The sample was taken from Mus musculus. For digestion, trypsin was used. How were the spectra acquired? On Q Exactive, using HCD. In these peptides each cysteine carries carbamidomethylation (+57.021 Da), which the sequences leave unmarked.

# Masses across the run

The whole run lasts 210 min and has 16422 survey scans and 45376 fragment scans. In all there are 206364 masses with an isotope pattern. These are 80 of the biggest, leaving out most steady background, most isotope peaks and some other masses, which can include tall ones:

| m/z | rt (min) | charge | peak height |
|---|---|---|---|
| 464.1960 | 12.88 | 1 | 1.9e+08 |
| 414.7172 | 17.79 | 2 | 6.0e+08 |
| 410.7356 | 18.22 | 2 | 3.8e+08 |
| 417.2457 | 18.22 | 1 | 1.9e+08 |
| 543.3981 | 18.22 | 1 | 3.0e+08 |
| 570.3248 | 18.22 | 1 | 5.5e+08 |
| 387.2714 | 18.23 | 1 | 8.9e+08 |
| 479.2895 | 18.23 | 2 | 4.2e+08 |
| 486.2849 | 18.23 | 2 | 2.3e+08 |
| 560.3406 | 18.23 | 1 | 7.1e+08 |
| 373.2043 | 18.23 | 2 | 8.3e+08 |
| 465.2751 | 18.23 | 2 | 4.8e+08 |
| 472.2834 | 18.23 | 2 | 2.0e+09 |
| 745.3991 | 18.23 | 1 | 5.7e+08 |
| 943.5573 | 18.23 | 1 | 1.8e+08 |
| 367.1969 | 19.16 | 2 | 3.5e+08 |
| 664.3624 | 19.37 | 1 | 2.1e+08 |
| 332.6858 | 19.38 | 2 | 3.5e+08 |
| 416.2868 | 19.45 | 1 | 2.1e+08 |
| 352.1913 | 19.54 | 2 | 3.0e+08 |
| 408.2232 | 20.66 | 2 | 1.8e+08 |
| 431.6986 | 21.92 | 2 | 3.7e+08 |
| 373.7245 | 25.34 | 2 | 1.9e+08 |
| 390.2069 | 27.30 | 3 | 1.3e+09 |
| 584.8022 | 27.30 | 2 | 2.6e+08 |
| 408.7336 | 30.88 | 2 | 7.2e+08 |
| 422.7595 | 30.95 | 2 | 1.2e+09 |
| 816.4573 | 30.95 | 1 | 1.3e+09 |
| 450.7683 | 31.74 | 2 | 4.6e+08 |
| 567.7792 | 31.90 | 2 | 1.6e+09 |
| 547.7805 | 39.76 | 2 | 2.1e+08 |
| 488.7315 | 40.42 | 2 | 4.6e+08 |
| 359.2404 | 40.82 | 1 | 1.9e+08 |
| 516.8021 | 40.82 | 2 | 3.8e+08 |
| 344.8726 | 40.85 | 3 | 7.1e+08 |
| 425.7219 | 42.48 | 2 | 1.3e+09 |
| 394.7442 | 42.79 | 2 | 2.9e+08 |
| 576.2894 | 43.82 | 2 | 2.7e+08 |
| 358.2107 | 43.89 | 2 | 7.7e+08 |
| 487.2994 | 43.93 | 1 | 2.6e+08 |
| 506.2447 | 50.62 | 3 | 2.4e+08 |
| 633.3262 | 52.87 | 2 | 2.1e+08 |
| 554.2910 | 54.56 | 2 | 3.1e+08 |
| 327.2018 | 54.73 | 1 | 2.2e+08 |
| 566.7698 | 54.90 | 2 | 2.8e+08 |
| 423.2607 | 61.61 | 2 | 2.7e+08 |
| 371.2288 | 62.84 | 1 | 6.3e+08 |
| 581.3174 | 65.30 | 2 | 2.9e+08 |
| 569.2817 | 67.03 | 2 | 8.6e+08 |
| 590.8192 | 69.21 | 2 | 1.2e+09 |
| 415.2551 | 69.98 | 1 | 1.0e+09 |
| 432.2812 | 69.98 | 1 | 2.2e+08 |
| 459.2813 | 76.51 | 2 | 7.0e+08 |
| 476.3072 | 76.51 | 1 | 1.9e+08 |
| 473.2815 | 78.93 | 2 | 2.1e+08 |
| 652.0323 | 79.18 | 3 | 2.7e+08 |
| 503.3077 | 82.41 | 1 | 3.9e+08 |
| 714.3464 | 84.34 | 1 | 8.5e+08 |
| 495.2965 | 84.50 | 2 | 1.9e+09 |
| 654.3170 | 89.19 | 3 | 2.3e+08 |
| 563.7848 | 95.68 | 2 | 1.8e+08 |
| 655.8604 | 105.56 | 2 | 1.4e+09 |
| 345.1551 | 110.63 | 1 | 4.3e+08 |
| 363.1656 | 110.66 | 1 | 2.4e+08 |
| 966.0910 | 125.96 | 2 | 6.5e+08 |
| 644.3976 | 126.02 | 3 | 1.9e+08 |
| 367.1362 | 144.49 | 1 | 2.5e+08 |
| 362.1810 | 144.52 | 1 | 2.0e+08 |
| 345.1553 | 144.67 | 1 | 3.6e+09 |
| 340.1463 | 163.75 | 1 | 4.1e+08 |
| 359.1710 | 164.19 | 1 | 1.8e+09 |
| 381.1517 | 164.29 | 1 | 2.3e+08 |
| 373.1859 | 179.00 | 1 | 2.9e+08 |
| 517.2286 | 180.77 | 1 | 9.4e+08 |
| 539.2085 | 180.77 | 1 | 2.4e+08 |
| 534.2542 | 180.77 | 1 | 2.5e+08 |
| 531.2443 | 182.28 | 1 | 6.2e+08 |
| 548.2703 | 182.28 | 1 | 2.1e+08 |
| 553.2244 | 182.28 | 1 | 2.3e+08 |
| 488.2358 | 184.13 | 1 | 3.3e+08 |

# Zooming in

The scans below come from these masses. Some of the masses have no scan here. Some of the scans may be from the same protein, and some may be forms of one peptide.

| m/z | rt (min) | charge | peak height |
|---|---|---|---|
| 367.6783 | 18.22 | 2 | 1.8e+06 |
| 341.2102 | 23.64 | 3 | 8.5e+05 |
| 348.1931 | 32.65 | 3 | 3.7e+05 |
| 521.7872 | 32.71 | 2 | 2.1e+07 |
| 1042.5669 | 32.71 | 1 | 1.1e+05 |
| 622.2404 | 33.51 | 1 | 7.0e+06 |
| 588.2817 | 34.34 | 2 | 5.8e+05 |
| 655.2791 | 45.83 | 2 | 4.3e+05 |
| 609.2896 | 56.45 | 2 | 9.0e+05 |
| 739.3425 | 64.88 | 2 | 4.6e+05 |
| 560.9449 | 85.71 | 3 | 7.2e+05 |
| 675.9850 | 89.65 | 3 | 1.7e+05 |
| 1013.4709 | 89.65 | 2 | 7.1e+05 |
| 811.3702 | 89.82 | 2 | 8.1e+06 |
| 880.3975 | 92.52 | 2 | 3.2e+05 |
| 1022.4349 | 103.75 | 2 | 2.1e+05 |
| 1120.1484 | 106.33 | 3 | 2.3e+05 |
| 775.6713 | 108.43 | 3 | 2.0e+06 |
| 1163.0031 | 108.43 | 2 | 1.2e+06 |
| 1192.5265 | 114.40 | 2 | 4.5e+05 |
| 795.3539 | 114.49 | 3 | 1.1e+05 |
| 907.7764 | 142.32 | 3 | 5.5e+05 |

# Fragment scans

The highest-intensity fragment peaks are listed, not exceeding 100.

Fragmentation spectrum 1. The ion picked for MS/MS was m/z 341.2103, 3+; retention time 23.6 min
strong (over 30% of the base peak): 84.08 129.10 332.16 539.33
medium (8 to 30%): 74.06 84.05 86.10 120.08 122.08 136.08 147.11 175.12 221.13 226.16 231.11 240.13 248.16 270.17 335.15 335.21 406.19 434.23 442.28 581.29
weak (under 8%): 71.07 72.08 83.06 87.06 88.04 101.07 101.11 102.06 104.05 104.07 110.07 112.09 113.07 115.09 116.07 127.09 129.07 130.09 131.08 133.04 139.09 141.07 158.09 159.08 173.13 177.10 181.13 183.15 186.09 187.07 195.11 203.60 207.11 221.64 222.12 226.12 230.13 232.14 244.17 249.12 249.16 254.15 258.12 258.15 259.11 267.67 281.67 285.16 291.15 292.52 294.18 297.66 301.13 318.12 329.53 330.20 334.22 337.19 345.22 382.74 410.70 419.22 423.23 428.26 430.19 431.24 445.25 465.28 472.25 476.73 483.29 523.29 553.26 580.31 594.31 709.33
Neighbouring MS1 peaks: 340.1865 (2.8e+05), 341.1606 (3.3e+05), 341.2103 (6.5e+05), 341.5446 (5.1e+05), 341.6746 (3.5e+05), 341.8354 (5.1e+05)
Assignment: EKPKPPLGR [firm, 99%]
Source protein: LOC72520 protein (LOC72520, Q811J2)
Assigned peaks:
175.12: y1
232.14: y2
345.22: y3
442.28: y4
221.64: y4++
539.33: y5
270.17: y5++
334.22: y6++
382.74: y7++
258.15: b2
483.29: b4
158.09: y1-NH3
240.13: b2-H2O
337.19: b3-H2O
465.28: b4-H2O
281.67: b5-H2O++
330.20: b6-H2O++
102.06: a1
335.21: p-H2O+++
84.05: imm. E-H2O
84.08: imm. K-NH3
86.10: imm. L/I
101.11: imm. K
112.09: imm. R-NH3

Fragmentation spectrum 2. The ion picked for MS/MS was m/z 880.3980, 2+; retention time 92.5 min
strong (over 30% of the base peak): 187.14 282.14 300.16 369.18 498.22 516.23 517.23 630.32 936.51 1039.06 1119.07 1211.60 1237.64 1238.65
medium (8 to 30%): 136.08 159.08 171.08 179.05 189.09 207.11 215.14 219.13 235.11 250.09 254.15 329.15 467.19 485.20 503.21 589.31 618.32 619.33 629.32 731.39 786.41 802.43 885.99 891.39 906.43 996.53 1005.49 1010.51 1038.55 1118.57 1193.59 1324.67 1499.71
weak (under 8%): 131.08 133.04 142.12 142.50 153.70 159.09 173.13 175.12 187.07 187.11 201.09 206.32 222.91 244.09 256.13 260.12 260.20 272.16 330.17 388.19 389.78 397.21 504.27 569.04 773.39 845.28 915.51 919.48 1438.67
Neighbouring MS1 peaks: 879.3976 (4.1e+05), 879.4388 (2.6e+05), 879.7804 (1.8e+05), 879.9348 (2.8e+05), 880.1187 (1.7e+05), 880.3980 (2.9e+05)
Assignment: AYDGCDYIALNEDLK [good, 90%]
Source protein: H-2 class I histocompatibility antigen, L-D alpha chain (H2-L, P01897) (or a close relative)
Assigned peaks:
260.20: y2
504.27: y4
618.32: y5
731.39: y6
802.43: y7
915.51: y8
1193.59: y10
235.11: b2
845.28: b7
207.11: a2
133.04: imm. C(cam)
136.08: imm. Y

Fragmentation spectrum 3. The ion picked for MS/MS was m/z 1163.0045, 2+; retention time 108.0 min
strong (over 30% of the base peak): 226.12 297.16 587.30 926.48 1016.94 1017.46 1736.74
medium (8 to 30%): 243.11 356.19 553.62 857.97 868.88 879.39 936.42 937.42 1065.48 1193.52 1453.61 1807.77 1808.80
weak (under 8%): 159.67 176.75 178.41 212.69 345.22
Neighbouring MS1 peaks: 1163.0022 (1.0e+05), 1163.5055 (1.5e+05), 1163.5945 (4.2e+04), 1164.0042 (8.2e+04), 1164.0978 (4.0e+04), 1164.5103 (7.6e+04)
Assignment: YEPQAPWMEQEGPEYWER [good, 90%]
Source protein: H-2 class I histocompatibility antigen, L-D alpha chain (H2-L, P01897)
Assigned peaks:
879.39: y6
936.42: y7
1065.48: y8
1193.52: y9
1453.61: y11
1736.74: y13
868.88: y13++
1807.77: y14
1016.94: y16++
297.16: internal PQA
937.42: y7 isotope

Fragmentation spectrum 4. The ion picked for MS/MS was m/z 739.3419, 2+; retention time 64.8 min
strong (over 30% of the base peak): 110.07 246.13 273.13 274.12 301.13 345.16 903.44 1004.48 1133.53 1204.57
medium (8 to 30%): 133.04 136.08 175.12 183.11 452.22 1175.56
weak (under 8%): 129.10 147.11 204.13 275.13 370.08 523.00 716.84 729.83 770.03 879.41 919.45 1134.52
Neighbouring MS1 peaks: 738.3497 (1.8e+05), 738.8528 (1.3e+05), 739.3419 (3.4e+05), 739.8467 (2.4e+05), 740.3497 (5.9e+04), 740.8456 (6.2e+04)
Assignment: CLAETPLCGATER [good, 90%]
Source protein: PDZ domain-containing protein 8 (Pdzd8, B9EJ80)
Assigned peaks:
175.12: y1
903.44: y8
452.22: y8++
1004.48: y9
1133.53: y10
1204.57: y11
274.12: b2
345.16: b3
133.04: a1
246.13: a2

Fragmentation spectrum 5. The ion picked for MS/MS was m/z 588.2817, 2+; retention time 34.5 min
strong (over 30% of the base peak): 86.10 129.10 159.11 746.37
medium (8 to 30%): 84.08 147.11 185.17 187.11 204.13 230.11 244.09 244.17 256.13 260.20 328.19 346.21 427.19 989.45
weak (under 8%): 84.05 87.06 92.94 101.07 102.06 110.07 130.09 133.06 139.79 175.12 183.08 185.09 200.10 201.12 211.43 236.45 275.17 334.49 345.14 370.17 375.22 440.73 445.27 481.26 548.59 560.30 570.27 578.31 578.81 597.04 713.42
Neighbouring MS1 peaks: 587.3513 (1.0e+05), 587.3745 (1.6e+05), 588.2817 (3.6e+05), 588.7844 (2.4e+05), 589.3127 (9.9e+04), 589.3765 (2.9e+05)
Assignment: SVDQGEDVAAGK [firm, 99%]
Source protein: PDZ domain-containing protein 8 (Pdzd8, B9EJ80)
Assigned peaks:
147.11: y1
204.13: y2
275.17: y3
346.21: y4
445.27: y5
560.30: y6
746.37: y8
989.45: y10
187.11: b2
129.10: y1-H2O
130.09: y1-NH3
159.11: a2
200.10: internal AAG
244.09: internal DQ
84.05: imm. E-H2O
84.08: imm. K-NH3
101.07: imm. Q
102.06: imm. E

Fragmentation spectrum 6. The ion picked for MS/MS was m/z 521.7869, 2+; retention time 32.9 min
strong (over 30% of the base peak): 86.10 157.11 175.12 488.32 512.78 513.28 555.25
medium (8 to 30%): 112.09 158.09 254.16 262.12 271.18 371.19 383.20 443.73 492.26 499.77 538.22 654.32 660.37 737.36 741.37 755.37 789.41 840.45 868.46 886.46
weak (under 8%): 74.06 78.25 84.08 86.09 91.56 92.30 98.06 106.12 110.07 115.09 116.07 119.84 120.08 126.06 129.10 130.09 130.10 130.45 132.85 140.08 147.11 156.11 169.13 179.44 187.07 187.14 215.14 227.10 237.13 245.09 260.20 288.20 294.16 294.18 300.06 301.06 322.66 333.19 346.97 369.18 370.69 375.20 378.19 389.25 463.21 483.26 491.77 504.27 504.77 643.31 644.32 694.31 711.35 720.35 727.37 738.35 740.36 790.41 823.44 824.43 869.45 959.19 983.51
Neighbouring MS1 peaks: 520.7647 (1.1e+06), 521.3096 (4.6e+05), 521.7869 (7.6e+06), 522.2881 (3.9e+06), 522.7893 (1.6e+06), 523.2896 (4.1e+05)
Assignment: RPEGDVTLR [firm, 99%]
Source protein: H-2 class I histocompatibility antigen, D-D alpha chain (H2-D1, P01900) (or a close relative)
Assigned peaks:
175.12: y1
288.20: y2
389.25: y3
488.32: y4
660.37: y6
789.41: y7
886.46: y8
443.73: y8++
254.16: b2
383.20: b3
555.25: b5
654.32: b6
755.37: b7
378.19: b7++
868.46: b8
157.11: y1-H2O
158.09: y1-NH3
271.18: y2-NH3
237.13: b2-NH3
538.22: b5-NH3
737.36: b7-H2O
738.35: b7-NH3
369.18: b7-H2O++
840.45: a8
512.78: p-H2O++
513.28: p-NH3++
187.07: internal EG
187.14: internal TL-CO
215.14: internal TL
227.10: internal PE
74.06: imm. T
86.10: imm. L/I
112.09: imm. R-NH3

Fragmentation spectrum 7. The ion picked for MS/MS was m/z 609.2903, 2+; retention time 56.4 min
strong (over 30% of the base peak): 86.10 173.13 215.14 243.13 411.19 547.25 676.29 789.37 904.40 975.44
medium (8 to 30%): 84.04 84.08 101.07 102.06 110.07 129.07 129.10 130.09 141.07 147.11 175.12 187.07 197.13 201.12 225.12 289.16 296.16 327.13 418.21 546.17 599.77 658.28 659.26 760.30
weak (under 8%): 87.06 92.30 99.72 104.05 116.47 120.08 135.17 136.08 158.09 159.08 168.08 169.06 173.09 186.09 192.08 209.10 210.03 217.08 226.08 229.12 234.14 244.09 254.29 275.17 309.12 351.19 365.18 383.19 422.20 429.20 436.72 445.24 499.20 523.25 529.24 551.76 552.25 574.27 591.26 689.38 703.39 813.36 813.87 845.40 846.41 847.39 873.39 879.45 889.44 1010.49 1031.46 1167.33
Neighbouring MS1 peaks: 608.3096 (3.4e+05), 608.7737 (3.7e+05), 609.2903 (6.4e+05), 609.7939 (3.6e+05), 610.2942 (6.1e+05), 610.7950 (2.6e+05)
Assignment: ELADLEEENR [firm, 99%]
Source protein: Cytospin-B (Specc1, Q5SXY1)
Assigned peaks:
175.12: y1
289.16: y2
418.21: y3
547.25: y4
676.29: y5
789.37: y6
904.40: y7
975.44: y8
243.13: b2
429.20: b4
158.09: y1-NH3
529.24: y4-H2O
658.28: y5-H2O
659.26: y5-NH3
225.12: b2-H2O
296.16: b3-H2O
411.19: b4-H2O
102.06: a1
215.14: a2
159.08: internal AD-CO
187.07: internal AD
201.12: internal DL-CO
226.08: internal EN-H2O
229.12: internal DL
244.09: internal EN
84.04: imm. E-H2O
86.10: imm. L/I
87.06: imm. N

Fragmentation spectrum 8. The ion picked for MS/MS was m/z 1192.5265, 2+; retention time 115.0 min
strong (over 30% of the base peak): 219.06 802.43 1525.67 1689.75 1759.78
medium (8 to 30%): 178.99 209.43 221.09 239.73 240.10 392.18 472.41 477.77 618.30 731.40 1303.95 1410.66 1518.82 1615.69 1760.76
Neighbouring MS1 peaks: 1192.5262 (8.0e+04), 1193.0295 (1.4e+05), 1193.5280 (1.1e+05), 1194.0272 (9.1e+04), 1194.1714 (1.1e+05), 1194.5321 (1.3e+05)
Compared with scan 2, this peptide measures about 624.26 Da heavier. The peaks in common include scan 2's y5, y6 and y7.
Assignment: GYEQFAYDGCDYIALNEDLK [good, 90%]
Source protein: H-2 class I histocompatibility antigen, L-D alpha chain (H2-L, P01897) (or a close relative)
Assigned peaks:
618.30: y5
731.40: y6
802.43: y7
1410.66: y12
1525.67: y13
1759.78: y15
221.09: b2
392.18: internal DYI

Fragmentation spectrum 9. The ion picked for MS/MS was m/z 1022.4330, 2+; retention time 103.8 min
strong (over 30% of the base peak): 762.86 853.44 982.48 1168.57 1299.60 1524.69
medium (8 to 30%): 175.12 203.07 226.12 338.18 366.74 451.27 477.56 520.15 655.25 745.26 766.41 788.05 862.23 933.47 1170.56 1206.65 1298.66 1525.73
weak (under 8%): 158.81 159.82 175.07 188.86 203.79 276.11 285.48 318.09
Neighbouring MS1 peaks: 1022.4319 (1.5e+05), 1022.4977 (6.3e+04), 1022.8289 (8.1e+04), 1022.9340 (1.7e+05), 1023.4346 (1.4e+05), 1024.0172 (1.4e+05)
Assignment: DSSDDPQMWESSEVLYR [firm, 99%]
Source protein: PDZ domain-containing protein 8 (Pdzd8, B9EJ80)
Assigned peaks:
175.12: y1
338.18: y2
451.27: y3
766.41: y6
853.44: y7
982.48: y8
1168.57: y9
1299.60: y10
1524.69: y12
762.86: y12++
203.07: b2
520.15: b5
745.26: b7
175.07: a2
226.12: internal PQ
318.09: internal SDD

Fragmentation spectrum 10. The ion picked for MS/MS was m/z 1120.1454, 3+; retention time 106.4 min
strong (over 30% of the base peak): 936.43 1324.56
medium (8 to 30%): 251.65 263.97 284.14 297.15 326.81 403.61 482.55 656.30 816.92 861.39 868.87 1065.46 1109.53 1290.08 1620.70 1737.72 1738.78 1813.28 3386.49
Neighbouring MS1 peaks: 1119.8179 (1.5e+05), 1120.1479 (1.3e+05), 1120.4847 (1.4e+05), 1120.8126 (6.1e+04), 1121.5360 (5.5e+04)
Assignment: FDSDAENPRYEPQAPWMEQ[Deamidated]EGPEYWER picked at isotope +1 [tentative, 50%] / FDSDAENPRYEPQAPWMEQEGPEYWER picked at isotope +2 [speculative, 5%]
Source protein: H-2 class I histocompatibility antigen, L-D alpha chain (H2-L, P01897), if the peptide is right
Assigned peaks, taking the likeliest candidate:
936.43: y7
1065.46: y8
1737.72: y13
1290.08: y20++
1324.56: b11
1620.70: b14
861.39: y6-H2O
284.14: internal PW
297.15: internal PQA

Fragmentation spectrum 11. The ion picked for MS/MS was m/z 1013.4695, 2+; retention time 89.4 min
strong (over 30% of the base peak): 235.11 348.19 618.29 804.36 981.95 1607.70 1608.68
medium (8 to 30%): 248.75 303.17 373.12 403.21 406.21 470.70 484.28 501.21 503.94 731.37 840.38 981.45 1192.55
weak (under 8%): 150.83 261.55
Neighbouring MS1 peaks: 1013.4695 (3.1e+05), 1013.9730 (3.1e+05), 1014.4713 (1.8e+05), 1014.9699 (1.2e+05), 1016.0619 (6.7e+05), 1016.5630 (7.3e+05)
Assignment: YALAPGSQSSDMSLPDCKV [good, 90%]
Source protein: H-2 class I histocompatibility antigen, D-D alpha chain (H2-D1, P01900)
Assigned peaks:
406.21: y3
618.29: y5
731.37: y6
1607.70: y15
804.36: y15++
235.11: b2
348.19: b3
373.12: internal PDC
501.21: internal PDCK

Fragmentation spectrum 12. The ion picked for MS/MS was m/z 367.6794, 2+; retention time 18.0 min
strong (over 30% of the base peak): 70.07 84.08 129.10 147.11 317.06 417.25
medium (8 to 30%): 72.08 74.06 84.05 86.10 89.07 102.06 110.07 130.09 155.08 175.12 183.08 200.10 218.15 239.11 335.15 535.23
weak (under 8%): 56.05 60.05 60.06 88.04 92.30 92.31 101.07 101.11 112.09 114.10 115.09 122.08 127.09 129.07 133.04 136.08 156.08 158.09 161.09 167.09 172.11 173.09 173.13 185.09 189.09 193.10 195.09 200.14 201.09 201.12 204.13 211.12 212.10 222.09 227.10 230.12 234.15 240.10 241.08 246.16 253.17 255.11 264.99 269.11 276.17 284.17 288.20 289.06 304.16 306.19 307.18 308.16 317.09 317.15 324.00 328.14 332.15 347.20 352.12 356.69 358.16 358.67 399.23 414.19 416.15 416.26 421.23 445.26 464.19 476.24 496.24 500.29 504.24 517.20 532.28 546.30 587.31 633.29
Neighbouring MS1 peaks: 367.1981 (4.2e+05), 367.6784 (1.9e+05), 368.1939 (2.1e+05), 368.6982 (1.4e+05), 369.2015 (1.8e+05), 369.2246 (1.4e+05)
Assignment: unknown

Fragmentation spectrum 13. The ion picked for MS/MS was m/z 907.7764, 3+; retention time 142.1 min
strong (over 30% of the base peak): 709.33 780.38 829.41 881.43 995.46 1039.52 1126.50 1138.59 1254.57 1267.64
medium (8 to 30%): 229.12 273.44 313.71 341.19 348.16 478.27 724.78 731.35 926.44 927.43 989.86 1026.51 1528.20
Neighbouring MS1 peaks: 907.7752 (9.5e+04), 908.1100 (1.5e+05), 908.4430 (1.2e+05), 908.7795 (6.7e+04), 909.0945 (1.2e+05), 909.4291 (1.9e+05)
Assignment: FEALAAHDALVELSGAMNTAACSLMK [good, 90%]
Source protein: Fumarate hydratase, mitochondrial (Fh, P97807)
Assigned peaks:
478.27: y4
709.33: y6
780.38: y7
881.43: y8
995.46: y9
1126.50: y10
1254.57: y12
348.16: b3
926.44: b9
1039.52: b10
1138.59: b11
1267.64: b12
229.12: internal VE

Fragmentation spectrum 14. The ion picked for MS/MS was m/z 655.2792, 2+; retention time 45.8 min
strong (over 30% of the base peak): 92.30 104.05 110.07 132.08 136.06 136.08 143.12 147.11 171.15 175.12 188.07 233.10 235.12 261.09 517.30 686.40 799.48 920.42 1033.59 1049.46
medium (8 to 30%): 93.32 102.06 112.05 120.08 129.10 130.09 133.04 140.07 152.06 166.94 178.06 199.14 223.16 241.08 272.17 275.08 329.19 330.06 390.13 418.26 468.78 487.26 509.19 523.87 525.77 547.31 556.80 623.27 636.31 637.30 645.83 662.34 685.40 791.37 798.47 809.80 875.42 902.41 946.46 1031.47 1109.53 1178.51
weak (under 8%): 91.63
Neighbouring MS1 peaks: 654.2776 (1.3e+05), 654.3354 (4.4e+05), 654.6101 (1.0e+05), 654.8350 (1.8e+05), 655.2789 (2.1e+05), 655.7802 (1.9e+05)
Assignment: MEEEEDESALK [firm, 99%]
Source protein: DNA replication licensing factor MCM6 (Mcm6, P97311)
Assigned peaks:
147.11: y1
418.26: y4
547.31: y5
662.34: y6
791.37: y7
920.42: y8
1049.46: y9
1178.51: y10
261.09: b2
390.13: b3
129.10: y1-H2O
130.09: y1-NH3
902.41: y8-H2O
1031.47: y9-H2O
233.10: a2
102.06: imm. E
104.05: imm. M
Apparently also in the isolation window: NCPHIVVGTPGR (2+), giving y1 175.12, b2 275.08, y3 329.19, y5 487.26, b4 509.19, y7 685.40

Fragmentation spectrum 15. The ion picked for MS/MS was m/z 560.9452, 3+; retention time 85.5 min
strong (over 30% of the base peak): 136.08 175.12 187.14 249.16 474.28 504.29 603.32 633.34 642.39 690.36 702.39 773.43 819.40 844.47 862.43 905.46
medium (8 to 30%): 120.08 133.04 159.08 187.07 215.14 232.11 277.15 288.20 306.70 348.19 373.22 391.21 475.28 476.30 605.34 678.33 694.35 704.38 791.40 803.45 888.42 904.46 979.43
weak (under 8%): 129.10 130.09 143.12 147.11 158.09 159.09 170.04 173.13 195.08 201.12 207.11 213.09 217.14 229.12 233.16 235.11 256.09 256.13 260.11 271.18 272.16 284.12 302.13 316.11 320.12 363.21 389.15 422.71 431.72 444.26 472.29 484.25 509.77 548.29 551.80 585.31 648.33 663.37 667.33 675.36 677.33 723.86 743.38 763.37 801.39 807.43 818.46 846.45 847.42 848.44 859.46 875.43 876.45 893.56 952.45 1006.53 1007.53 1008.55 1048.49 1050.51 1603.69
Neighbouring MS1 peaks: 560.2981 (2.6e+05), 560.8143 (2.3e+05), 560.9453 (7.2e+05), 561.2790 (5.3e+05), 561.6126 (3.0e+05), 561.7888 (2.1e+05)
Assignment: RAYLEGECVEWLR [firm, 99%]
Source protein: H-2 class I histocompatibility antigen, D-D alpha chain (H2-D1, P01900) (or a close relative)
Assigned peaks:
175.12: y1
288.20: y2
474.28: y3
603.32: y4
702.39: y5
862.43: y6
431.72: y6++
1048.49: y8
391.21: b3
504.29: b4
633.34: b5
690.36: b6
819.40: b7
979.43: b8
158.09: y1-NH3
271.18: y2-NH3
422.71: y6-H2O++
801.39: b7-H2O
363.21: a3
476.30: a4
605.34: a5
159.08: internal EG-CO
187.07: internal EG
201.12: internal VE-CO
207.11: internal AY-CO
229.12: internal VE
232.11: internal CV-CO
235.11: internal AY
249.16: internal YL-CO
260.11: internal CV
277.15: internal YL
316.11: internal EGE
348.19: internal AYL
389.15: internal ECV
133.04: imm. C(cam)
136.08: imm. Y
159.09: imm. W

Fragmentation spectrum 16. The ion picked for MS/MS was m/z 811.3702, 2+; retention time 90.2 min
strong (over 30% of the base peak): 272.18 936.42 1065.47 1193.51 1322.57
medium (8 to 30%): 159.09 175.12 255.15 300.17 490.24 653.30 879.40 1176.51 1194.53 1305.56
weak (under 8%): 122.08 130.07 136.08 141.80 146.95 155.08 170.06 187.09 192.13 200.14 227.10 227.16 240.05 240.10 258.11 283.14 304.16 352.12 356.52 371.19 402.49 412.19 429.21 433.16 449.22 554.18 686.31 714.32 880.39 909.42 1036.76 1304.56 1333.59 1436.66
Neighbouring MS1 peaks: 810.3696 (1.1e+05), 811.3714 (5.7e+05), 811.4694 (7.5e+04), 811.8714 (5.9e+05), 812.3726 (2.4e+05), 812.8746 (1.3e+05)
Assignment: WIEQEGPEYWER [firm, 99%]
Source protein: H-2 class I histocompatibility antigen, D-D alpha chain (H2-D1, P01900) (or a close relative)
Assigned peaks:
175.12: y1
304.16: y2
490.24: y3
653.30: y4
879.40: y6
936.42: y7
1065.47: y8
1193.51: y9
1322.57: y10
300.17: b2
429.21: b3
686.31: b5
1176.51: y9-NH3
1304.56: y10-H2O
272.18: a2
155.08: internal GP
227.10: internal PE
240.10: internal EQ-H2O
258.11: internal EQ
371.19: internal IEQ
412.19: internal QEGP
136.08: imm. Y
159.09: imm. W

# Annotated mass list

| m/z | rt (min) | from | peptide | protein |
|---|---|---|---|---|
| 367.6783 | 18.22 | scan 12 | no label | - |
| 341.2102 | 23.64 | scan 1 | EKPKPPLGR | LOC72520 protein (Q811J2) |
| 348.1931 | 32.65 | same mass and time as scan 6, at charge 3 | RPEGDVTLR | H2-D1 (or a close relative) |
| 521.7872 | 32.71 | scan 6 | RPEGDVTLR | H2-D1 (or a close relative) |
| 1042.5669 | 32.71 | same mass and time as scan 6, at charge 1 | RPEGDVTLR | H2-D1 (or a close relative) |
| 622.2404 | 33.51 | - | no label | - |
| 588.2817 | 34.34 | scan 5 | SVDQGEDVAAGK | Pdzd8 |
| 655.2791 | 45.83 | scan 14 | MEEEEDESALK | Mcm6 |
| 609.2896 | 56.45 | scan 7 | ELADLEEENR | Specc1 |
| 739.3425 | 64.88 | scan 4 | CLAETPLCGATER | Pdzd8 |
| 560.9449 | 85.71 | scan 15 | RAYLEGECVEWLR | H2-D1 (or a close relative) |
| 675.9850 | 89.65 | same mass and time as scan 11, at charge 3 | YALAPGSQSSDMSLPDCKV | H2-D1 |
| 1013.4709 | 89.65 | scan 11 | YALAPGSQSSDMSLPDCKV | H2-D1 |
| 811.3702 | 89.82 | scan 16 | WIEQEGPEYWER | H2-D1 (or a close relative) |
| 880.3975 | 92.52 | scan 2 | AYDGCDYIALNEDLK | H2-L (or a close relative) |
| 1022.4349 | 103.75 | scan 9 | DSSDDPQMWESSEVLYR | Pdzd8 |
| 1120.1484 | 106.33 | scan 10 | FDSDAENPRYEPQAPWMEQ[Deamidated]EGPEYWER picked at isotope +1 (uncertain) | H2-L, if the peptide is right |
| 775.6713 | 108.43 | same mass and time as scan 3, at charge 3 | YEPQAPWMEQEGPEYWER | H2-L |
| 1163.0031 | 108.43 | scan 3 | YEPQAPWMEQEGPEYWER | H2-L |
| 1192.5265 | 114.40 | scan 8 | GYEQFAYDGCDYIALNEDLK | H2-L (or a close relative) |
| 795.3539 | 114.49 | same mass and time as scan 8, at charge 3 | GYEQFAYDGCDYIALNEDLK | H2-L (or a close relative) |
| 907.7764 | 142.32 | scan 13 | FEALAAHDALVELSGAMNTAACSLMK | Fh |

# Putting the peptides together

- Scans 2, 3 and 8: 3 peptides of H-2 class I histocompatibility antigen, L-D alpha chain (H2-L, P01897). These scans cover residues 69-86 and 136-155 of its 362 residues. 2 of the peptides could also come from a close relative. Scan 10 may belong here too.
- Scans 4, 5 and 9: 3 peptides of PDZ domain-containing protein 8 (Pdzd8, B9EJ80). These scans cover residues 631-642, 664-680 and 877-889 of its 1147 residues.
- Scans 6, 11, 15 and 16: 4 peptides of H-2 class I histocompatibility antigen, D-D alpha chain (H2-D1, P01900). These scans cover residues 75-86, 181-193, 218-226 and 347-365 of its 365 residues. 3 of the peptides could also come from a close relative.